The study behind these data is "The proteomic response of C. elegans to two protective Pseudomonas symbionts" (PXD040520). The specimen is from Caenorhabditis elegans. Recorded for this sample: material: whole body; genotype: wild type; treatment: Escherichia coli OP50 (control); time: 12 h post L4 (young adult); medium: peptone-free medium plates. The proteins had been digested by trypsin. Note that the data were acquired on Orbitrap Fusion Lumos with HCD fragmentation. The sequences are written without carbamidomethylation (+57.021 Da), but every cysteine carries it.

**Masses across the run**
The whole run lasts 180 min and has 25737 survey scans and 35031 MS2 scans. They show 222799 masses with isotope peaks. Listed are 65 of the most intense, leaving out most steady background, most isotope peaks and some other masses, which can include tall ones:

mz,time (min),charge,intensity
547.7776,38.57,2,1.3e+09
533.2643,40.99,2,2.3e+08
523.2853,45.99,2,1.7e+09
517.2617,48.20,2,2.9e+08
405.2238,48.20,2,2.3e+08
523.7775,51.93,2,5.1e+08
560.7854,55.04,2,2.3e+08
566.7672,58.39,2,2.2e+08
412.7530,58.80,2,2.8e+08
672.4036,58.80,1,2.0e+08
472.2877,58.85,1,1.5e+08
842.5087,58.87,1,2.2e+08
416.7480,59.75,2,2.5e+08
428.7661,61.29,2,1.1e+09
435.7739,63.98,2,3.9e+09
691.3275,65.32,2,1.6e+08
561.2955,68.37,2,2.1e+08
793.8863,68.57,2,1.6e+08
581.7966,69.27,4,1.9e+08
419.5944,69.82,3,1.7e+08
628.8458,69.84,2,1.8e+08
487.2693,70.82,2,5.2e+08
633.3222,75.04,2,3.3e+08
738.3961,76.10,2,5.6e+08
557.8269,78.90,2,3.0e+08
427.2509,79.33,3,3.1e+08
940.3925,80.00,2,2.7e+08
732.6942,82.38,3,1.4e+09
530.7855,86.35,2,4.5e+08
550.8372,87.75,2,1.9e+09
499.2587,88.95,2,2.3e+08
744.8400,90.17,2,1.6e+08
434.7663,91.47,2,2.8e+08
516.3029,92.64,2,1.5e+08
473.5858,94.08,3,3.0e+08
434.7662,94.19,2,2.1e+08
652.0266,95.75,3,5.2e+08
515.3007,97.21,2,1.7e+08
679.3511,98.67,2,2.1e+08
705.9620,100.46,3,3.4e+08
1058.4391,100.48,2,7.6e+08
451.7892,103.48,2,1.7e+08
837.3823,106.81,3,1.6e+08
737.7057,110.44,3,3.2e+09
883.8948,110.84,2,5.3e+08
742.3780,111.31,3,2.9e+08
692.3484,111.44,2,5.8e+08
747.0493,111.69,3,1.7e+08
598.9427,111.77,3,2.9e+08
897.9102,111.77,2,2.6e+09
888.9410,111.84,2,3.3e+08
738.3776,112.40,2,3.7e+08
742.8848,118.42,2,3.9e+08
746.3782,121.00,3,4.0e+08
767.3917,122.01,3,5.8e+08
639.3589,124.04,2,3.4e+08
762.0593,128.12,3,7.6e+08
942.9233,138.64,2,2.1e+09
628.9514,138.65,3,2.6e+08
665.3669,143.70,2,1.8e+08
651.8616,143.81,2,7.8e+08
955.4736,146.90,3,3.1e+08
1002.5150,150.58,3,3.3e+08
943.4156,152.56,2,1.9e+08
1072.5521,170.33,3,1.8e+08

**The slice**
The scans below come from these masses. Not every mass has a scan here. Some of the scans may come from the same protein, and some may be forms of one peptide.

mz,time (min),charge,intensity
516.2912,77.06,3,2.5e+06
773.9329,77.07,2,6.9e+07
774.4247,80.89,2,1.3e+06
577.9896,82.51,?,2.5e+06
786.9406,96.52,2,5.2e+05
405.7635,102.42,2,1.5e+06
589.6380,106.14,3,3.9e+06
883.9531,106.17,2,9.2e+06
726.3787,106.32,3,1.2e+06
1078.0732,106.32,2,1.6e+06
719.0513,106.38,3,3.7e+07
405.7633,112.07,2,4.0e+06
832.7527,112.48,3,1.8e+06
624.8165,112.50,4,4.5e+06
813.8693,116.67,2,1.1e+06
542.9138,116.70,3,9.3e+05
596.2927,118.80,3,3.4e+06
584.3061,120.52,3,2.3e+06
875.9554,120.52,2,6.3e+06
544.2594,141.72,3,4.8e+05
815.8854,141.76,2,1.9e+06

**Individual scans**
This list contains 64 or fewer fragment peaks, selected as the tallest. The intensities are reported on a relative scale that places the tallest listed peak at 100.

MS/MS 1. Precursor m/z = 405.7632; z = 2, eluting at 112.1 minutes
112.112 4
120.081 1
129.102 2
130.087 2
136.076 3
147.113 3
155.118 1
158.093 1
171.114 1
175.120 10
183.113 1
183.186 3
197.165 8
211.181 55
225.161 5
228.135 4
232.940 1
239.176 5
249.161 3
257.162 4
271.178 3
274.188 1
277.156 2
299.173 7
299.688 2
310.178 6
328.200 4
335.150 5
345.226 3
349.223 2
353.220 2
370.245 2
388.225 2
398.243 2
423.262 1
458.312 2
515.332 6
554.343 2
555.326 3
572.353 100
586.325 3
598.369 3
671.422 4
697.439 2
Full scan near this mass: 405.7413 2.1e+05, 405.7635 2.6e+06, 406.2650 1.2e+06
Possible identities:
- [Delta:H(2)C(2)]-LVGGLAVR, probability 0.75
Peak identities:
ion	m/z
y1	175.12
y2	274.19
y3	345.23
y4	458.31
y5	515.33
y6	572.35
y7	671.42
b2	239.18
b4	353.22
y1-NH3	158.09
y2-NH3	257.16
y3-NH3	328.20
y6-NH3	555.33
a1	112.11
a2	211.18
internal GL	171.11
internal GGL	228.14
internal GGLA	299.17

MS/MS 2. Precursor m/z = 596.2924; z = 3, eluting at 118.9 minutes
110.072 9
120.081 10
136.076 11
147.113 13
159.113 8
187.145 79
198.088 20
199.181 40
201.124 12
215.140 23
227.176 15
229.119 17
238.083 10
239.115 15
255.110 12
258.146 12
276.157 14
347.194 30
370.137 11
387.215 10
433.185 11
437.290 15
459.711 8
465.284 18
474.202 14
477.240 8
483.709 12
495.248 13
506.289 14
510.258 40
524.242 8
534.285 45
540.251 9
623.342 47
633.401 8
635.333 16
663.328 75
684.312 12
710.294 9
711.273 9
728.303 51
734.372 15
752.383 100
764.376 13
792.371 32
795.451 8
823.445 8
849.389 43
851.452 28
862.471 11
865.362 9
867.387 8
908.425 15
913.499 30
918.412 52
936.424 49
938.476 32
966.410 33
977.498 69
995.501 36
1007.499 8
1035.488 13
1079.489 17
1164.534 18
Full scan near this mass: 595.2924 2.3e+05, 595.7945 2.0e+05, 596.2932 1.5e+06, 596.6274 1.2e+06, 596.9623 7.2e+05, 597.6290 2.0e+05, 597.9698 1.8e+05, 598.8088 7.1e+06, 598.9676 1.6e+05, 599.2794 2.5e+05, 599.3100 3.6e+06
Possible identities:
- [Delta:H(2)C(2)]-RFGFEEGSVELYAEK, probability 0.85
Peak identities:
ion	m/z
y1	147.11
y2	276.16
y3	347.19
y4	510.26
y5	623.34
y6	752.38
y7	851.45
y8	938.48
y9	995.50
b3	387.22
b4	534.29
b5	663.33
b6	792.37
b7	849.39
b8	936.42
b9	1035.49
b10	1164.53
y2-H2O	258.15
y6-H2O	734.37
y9-H2O	977.50
b8-H2O	918.41
b8-H2O++	459.71
a4	506.29
a5	635.33
a6	764.38
a8	908.43
a9	1007.50
internal VE-CO	201.12
internal VE	229.12
imm. F	120.08
imm. Y	136.08

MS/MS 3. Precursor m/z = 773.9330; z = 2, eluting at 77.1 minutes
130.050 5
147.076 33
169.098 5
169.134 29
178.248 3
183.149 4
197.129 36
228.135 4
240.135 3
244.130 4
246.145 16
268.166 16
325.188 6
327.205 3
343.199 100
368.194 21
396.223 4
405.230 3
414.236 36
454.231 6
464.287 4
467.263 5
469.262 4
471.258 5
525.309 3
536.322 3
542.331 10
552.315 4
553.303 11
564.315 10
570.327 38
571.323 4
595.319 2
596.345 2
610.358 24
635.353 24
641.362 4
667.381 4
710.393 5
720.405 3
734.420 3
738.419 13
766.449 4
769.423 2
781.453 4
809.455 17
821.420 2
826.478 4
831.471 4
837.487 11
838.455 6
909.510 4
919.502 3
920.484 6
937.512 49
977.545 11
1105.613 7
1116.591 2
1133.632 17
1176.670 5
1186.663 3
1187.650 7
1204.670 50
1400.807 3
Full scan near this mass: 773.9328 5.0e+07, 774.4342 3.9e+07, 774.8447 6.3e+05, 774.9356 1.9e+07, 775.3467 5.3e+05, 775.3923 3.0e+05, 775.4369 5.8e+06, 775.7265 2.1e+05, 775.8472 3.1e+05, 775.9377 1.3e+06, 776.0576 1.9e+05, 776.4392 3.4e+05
Possible identities:
- KDVQVPAAQPVAPVQ, probability 0.99
Peak identities:
ion	m/z
y1	147.08
y2	246.15
y4	414.24
y6	610.36
y10	977.55
b2	244.13
b3	343.20
b4	471.26
b5	570.33
b6	667.38
b7	738.42
b8	809.46
b8++	405.23
b9	937.51
b9++	469.26
b11	1133.63
b12	1204.67
b14	1400.81
y1-NH3	130.05
y2-H2O	228.14
b3-H2O	325.19
b4-NH3	454.23
b5-H2O	552.32
b5-NH3	553.30
b7-H2O	720.41
b8-H2O++	396.22
b9-H2O	919.50
b9-NH3	920.48
b12-H2O	1186.66
b12-NH3	1187.65
a5	542.33
internal PA	169.10
internal VP-CO	169.13
internal VP	197.13
internal PAA	240.14
internal VPA	268.17
internal VQV	327.21
internal PAAQ	368.19
internal PVAPV	464.29
internal PAAQPV	564.32

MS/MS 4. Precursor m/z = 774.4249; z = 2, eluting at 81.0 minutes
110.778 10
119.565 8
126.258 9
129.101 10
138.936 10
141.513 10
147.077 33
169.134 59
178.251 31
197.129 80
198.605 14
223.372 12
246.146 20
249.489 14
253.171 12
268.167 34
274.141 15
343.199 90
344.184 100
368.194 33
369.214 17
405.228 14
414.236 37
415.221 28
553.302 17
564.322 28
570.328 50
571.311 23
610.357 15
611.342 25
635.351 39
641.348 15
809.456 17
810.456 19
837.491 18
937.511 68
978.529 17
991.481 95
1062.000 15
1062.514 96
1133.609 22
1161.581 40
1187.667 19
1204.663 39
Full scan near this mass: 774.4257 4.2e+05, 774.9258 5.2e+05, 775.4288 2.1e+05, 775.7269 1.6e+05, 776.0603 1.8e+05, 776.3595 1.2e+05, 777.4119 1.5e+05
Compared with scan 3, this peptide measures about 0.98 Da heavier. Shared peaks include scan 3's b3, b5, b8, b8++, b9 and b12. Shifted by that mass: scan 3's y4 to 415.22, y6 to 611.34, y10 to 978.53.
Possible identities:
- KDVQVPAAQPVAPVQ[Deamidated], probability 0.60
Peak identities:
ion	m/z
y3	344.18
y4	415.22
y6	611.34
y10	978.53
b3	343.20
b5	570.33
b8	809.46
b8++	405.23
b9	937.51
b12	1204.66
b5-NH3	553.30
internal VPA	268.17
internal PAAQ	368.19

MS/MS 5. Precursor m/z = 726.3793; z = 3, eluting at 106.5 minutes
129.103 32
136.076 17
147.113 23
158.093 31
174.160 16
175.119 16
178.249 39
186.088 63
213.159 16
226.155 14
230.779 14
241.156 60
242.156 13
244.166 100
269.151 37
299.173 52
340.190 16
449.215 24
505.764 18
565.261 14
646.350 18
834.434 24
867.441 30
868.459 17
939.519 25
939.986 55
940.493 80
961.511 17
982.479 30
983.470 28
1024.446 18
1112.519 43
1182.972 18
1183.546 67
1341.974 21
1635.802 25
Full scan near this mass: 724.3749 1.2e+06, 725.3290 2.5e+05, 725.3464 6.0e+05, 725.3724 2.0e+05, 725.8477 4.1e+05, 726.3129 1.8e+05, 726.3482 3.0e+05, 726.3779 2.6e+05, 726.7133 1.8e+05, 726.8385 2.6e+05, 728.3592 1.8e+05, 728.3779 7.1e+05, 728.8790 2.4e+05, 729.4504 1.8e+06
Possible identities:
- NALPDHVQIVEPQEEVLPK plus a sodium ion in place of a proton (+21.982 Da), site not determined, probability 0.40
Peak identities:
ion	m/z
y1	147.11
y2	244.17
y8	939.52
y16++	939.99
b2	186.09
b3	299.17
b8++	449.22
y1-H2O	129.10
y2-H2O	226.16
a2	158.09
y16++ iso1	940.49

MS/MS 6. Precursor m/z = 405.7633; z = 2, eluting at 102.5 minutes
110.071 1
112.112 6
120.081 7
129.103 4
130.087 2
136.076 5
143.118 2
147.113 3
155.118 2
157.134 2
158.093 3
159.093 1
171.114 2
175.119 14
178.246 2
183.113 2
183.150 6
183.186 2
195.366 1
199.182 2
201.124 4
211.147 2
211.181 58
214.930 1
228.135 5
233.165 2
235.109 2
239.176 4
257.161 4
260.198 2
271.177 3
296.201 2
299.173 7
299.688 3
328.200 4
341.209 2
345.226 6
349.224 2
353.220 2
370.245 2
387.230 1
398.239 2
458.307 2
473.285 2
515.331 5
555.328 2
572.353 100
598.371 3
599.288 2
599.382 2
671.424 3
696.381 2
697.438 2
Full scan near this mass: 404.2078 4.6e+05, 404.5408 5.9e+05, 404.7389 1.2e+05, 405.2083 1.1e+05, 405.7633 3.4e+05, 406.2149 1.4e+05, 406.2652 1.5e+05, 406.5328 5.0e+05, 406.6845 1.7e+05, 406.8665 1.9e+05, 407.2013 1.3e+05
Possible identities:
- [Delta:H(2)C(2)]-LVGGLAVR, probability 0.80
Peak identities:
ion	m/z
y1	175.12
y3	345.23
y4	458.31
y5	515.33
y6	572.35
y7	671.42
b2	239.18
b3	296.20
b4	353.22
y1-NH3	158.09
y2-NH3	257.16
y3-NH3	328.20
y6-NH3	555.33
a1	112.11
a2	211.18
internal GL-CO	143.12
internal GL	171.11
internal GGL	228.14
internal GGLA	299.17

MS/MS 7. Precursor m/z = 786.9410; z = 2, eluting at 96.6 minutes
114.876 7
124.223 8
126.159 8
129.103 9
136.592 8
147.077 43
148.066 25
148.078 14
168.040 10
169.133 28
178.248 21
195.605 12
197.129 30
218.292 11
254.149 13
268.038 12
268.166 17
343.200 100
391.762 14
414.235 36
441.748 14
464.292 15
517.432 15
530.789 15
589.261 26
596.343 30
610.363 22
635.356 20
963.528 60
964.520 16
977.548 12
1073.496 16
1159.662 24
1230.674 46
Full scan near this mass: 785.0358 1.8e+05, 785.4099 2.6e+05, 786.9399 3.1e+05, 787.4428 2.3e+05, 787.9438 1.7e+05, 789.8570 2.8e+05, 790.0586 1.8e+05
Possible identities: unidentified

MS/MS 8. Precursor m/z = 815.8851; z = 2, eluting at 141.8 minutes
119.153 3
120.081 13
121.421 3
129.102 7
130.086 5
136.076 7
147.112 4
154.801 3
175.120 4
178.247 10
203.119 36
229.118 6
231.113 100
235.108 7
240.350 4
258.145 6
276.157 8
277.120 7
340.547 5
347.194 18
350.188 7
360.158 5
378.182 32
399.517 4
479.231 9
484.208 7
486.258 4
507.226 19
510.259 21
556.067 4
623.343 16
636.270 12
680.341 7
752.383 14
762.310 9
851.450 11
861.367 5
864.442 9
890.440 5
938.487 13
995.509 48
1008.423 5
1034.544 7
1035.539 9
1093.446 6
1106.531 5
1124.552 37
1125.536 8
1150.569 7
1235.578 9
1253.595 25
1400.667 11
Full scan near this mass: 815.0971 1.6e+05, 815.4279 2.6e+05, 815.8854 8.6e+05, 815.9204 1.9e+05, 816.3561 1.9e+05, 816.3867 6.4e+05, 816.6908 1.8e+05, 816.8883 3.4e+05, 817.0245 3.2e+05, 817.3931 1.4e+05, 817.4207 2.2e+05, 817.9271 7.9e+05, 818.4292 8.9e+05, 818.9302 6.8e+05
Against scan 2, the neutral mass is about 156.10 Da lighter. Recurring here: that scan's y2, y3, y4, y5, y6, y7, y8 and y9. Moved by the same mass: scan 2's b3 to 231.11 (b2 here), b4 to 378.18 (b3 here), b5 to 507.23 (b4 here), b6 to 636.27 (b5 here).
Possible identities:
- [Delta:H(2)C(2)]-FGFEEGSVELYAEK, probability 0.85
Peak identities:
ion	m/z
y1	147.11
y2	276.16
y3	347.19
y4	510.26
y5	623.34
y6	752.38
y7	851.45
y8	938.49
y9	995.51
y10	1124.55
y11	1253.60
y12	1400.67
b2	231.11
b3	378.18
b4	507.23
b5	636.27
y1-H2O	129.10
y1-NH3	130.09
y2-H2O	258.15
y10-H2O	1106.53
y11-H2O	1235.58
b7-H2O	762.31
a2	203.12
a3	350.19
a4	479.23
internal VE	229.12
internal YA	235.11
internal FE	277.12
imm. F	120.08
imm. Y	136.08

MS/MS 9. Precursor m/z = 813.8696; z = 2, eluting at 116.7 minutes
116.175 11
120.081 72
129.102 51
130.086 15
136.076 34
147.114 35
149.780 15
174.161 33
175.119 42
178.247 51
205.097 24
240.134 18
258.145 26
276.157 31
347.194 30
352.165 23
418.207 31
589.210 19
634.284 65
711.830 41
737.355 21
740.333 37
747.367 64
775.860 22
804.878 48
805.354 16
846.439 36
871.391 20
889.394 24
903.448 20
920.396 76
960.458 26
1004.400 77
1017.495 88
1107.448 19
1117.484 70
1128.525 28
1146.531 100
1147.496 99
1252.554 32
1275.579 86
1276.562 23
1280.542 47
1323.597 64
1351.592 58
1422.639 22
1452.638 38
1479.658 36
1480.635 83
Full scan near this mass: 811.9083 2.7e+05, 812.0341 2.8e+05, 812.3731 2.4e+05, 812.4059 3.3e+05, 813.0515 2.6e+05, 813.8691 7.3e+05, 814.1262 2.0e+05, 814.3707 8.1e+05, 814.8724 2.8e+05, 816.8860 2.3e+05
Relative to scan 8, this peptide measures about 4.03 Da lighter. Recurring here: that scan's y1, y2 and y3.
Possible identities:
- FGFEEGSVELYAEK with a sodium ion in place of a proton (+21.982 Da) (unlocalised), probability 0.90
Peak identities:
ion	m/z
y1	147.11
y2	276.16
y3	347.19
y8	960.46
y9	1017.50
y10	1146.53
y11	1275.58
y12	1422.64
y12++	711.83
y13	1479.66
y13++	740.33
b2	205.10
b3	352.17
b9	1004.40
b10	1117.48
b11	1280.54
b12	1351.59
b13	1480.64
y1-H2O	129.10
y1-NH3	130.09
y2-H2O	258.15
y10-H2O	1128.53
a11	1252.55
a12	1323.60
a13	1452.64
precursor-H2O++	804.88
precursor-NH3++	805.35
imm. F	120.08
imm. Y	136.08

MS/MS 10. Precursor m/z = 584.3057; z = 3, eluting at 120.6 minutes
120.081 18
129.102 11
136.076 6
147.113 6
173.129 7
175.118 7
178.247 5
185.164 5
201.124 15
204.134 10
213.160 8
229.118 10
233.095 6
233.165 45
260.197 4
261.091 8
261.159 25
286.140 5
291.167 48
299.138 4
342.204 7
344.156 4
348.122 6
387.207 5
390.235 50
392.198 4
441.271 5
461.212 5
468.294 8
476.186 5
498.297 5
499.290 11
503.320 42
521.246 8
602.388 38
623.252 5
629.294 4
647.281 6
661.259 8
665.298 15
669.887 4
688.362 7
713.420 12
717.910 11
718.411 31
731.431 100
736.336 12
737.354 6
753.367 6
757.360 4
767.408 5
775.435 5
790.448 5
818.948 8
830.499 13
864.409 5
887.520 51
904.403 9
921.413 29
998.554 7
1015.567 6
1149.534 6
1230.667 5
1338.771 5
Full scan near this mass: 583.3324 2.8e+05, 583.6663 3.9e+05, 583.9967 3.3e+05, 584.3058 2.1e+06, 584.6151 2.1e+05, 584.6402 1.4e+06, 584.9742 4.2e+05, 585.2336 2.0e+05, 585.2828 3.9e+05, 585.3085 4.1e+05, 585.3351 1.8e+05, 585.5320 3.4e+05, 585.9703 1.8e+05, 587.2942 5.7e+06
Possible identities:
- FIMESGAQGVEVIVSGK, probability 0.99
Peak identities:
ion	m/z
y1	147.11
y2	204.13
y3	291.17
y4	390.24
y5	503.32
y6	602.39
y7	731.43
y8	830.50
y9	887.52
y13	1230.67
b2	261.16
b3	392.20
b4	521.25
b6	665.30
b7	736.34
b9	921.41
b11	1149.53
y1-H2O	129.10
y7-H2O	713.42
y10-NH3	998.55
y10-H2O++	499.29
b6-H2O	647.28
a2	233.17
internal VI-CO	185.16
internal VE-CO	201.12
internal VI	213.16
internal VE	229.12
internal ME-CO	233.10
internal ME	261.09
internal GVE	286.14
internal EVI	342.20
internal SGAQ	344.16
internal MES	348.12
internal VEVI	441.27
imm. F	120.08

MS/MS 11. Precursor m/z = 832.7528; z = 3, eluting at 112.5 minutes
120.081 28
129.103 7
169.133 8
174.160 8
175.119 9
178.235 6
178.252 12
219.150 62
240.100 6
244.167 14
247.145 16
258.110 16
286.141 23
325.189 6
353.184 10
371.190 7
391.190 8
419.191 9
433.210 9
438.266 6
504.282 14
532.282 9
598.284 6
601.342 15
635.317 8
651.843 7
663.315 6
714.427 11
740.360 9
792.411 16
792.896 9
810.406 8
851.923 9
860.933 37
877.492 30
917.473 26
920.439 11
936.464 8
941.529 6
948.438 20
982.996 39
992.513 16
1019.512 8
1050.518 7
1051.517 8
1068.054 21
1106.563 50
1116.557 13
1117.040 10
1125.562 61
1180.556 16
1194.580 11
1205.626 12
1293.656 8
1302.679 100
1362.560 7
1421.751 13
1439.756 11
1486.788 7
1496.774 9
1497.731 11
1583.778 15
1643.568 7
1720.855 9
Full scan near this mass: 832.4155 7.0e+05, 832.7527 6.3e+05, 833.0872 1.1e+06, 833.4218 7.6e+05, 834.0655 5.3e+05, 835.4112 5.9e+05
Possible identities:
- FVDGLMIHSGHPVNDYIQQAVR, probability 0.99
Peak identities:
ion	m/z
y1	175.12
y5	601.34
y6	714.43
y7	877.49
y8	992.51
y9	1106.56
y10	1205.63
y11	1302.68
y11++	651.84
y12	1439.76
y13	1496.77
y14	1583.78
y14++	792.41
y15	1720.86
y15++	860.93
y16++	917.47
y17++	983.00
y19++	1068.05
y20++	1125.56
b2	247.15
b4	419.19
b5	532.28
b6	663.32
b11	1194.58
y12-H2O	1421.75
y13-NH3++	740.36
y15-H2O++	851.92
y20-H2O++	1116.56
y20-NH3++	1117.04
a2	219.15
a5	504.28
internal DGL	286.14
imm. F	120.08

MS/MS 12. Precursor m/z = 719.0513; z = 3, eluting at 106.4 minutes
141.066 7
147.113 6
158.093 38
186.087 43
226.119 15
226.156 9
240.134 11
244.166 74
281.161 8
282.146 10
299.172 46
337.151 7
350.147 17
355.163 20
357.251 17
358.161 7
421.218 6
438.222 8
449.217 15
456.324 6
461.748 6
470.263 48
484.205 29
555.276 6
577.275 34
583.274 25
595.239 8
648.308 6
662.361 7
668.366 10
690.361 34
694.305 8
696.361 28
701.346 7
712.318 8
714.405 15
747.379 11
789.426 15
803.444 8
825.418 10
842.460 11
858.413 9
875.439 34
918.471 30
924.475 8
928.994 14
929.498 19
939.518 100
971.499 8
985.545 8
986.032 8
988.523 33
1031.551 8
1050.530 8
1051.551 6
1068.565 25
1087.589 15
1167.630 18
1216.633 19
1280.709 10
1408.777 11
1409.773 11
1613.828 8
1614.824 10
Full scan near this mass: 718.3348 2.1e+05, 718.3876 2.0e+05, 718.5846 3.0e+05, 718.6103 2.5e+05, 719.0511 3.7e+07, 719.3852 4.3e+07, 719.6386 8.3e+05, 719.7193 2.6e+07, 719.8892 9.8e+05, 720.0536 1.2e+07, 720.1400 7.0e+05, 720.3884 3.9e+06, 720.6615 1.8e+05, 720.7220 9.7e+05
Possible identities:
- NALPDHVQIVEPQEEVLPK, probability 0.99
Peak identities:
ion	m/z
y1	147.11
y2	244.17
y3	357.25
y4	456.32
y6	714.41
y7	842.46
y8	939.52
y8++	470.26
y9	1068.57
y10	1167.63
y11	1280.71
y12	1408.78
y16++	928.99
y17++	985.55
b2	186.09
b3	299.17
b6	648.31
b7	747.38
b8	875.44
b8++	438.22
b9	988.52
b10	1087.59
b11	1216.63
y2-H2O	226.16
y8-NH3++	461.75
b3-H2O	281.16
b3-NH3	282.15
b8-NH3	858.41
b9-NH3	971.50
a2	158.09
internal PQ	226.12
internal EPQ-H2O	337.15
internal PDH	350.15
internal EPQ	355.16
internal EEV	358.16
internal PDHV	449.22
internal EPQE	484.21
internal PDHVQ	577.28
internal PQEEV	583.27
internal PDHVQI	690.36
internal PQEEVL	696.36
y16++ iso1	929.50
y12 iso1	1409.77

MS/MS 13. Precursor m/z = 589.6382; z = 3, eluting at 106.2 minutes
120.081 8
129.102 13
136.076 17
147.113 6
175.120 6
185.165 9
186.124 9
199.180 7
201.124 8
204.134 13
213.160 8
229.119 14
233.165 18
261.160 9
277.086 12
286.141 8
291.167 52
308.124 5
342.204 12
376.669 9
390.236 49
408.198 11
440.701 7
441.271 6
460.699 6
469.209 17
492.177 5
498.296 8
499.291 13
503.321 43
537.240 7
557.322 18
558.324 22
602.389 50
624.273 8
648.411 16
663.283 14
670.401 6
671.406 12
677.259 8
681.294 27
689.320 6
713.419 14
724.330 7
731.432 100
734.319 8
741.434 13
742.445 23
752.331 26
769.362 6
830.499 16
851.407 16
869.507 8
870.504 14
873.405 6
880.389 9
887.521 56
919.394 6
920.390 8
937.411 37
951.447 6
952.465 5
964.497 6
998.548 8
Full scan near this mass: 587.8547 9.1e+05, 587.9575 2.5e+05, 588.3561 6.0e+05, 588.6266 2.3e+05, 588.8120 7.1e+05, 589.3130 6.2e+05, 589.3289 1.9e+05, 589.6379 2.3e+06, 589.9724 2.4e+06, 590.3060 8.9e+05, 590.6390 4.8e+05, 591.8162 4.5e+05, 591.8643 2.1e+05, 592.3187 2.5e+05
Compared with scan 10, this peptide measures about 16.00 Da heavier. Recurring here: scan 10's y2, y3, y4, y5, y6, y7, y8 and y9. Shifted by that mass: scan 10's b3 to 408.20, b4 to 537.24, b6 to 681.29, b7 to 752.33, b9 to 937.41.
Possible identities:
- FIM[Oxidation]ESGAQGVEVIVSGK, probability 0.99
Peak identities:
ion	m/z
y1	147.11
y2	204.13
y3	291.17
y4	390.24
y5	503.32
y6	602.39
y7	731.43
y8	830.50
y9	887.52
b2	261.16
b3	408.20
b4	537.24
b5	624.27
b6	681.29
b7	752.33
b8	880.39
b9	937.41
y1-H2O	129.10
y2-H2O	186.12
y7-H2O	713.42
y9-H2O	869.51
y9-NH3	870.50
y10-NH3	998.55
y10-H2O++	499.29
b6-H2O	663.28
b7-H2O	734.32
b9-H2O	919.39
b9-NH3	920.39
a2	233.17
a7	724.33
internal VI-CO	185.17
internal VE-CO	201.12
internal VI	213.16
internal VE	229.12
internal M[Oxidation]E	277.09
internal GVE	286.14
internal EVI	342.20
internal VEVI	441.27
imm. F	120.08

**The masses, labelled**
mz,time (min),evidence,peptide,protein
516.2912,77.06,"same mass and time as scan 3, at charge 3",KDVQVPAAQPVAPVQ,rps-3
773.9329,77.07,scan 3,KDVQVPAAQPVAPVQ,rps-3
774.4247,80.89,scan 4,KDVQVPAAQPVAPVQ[Deamidated] (uncertain),"rps-3, if the peptide is right"
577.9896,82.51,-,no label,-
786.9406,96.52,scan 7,no label,-
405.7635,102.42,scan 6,[Delta:H(2)C(2)]-LVGGLAVR (uncertain),"rps-3, if the peptide is right"
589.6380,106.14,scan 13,FIM[Oxidation]ESGAQGVEVIVSGK,rps-3
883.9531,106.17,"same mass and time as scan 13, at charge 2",FIM[Oxidation]ESGAQGVEVIVSGK,rps-3
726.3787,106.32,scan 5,"NALPDHVQIVEPQEEVLPK, carrying a sodium ion in place of a proton (+21.982 Da) at an undetermined site (only a guess)","rps-3, if the peptide is right"
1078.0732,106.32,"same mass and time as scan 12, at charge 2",NALPDHVQIVEPQEEVLPK,rps-3
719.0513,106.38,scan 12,NALPDHVQIVEPQEEVLPK,rps-3
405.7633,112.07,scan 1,[Delta:H(2)C(2)]-LVGGLAVR (uncertain),"rps-3, if the peptide is right"
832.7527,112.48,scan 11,FVDGLMIHSGHPVNDYIQQAVR,rps-3
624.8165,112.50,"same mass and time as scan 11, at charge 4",FVDGLMIHSGHPVNDYIQQAVR,rps-3
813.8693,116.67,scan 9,FGFEEGSVELYAEK with a sodium ion in place of a proton (+21.982 Da) (unlocalised),rps-3
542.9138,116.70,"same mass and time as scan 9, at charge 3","FGFEEGSVELYAEK and a sodium ion in place of a proton (+21.982 Da), position not fixed by the fragments",rps-3
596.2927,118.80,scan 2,[Delta:H(2)C(2)]-RFGFEEGSVELYAEK,rps-3
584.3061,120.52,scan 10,FIMESGAQGVEVIVSGK,rps-3
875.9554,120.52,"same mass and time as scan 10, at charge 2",FIMESGAQGVEVIVSGK,rps-3
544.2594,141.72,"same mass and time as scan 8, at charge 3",[Delta:H(2)C(2)]-FGFEEGSVELYAEK,rps-3
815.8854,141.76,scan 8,[Delta:H(2)C(2)]-FGFEEGSVELYAEK,rps-3

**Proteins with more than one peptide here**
- Scans 2, 3, 8, 9, 10, 11, 12 and 13: 6 peptides of Small ribosomal subunit protein uS3 (rps-3, P48152). These scans cover residues 78-92, 127-143, 154-175, 204-222 and 233-247 of its 247 residues. Scans 1, 4, 5 and 6 may belong here too.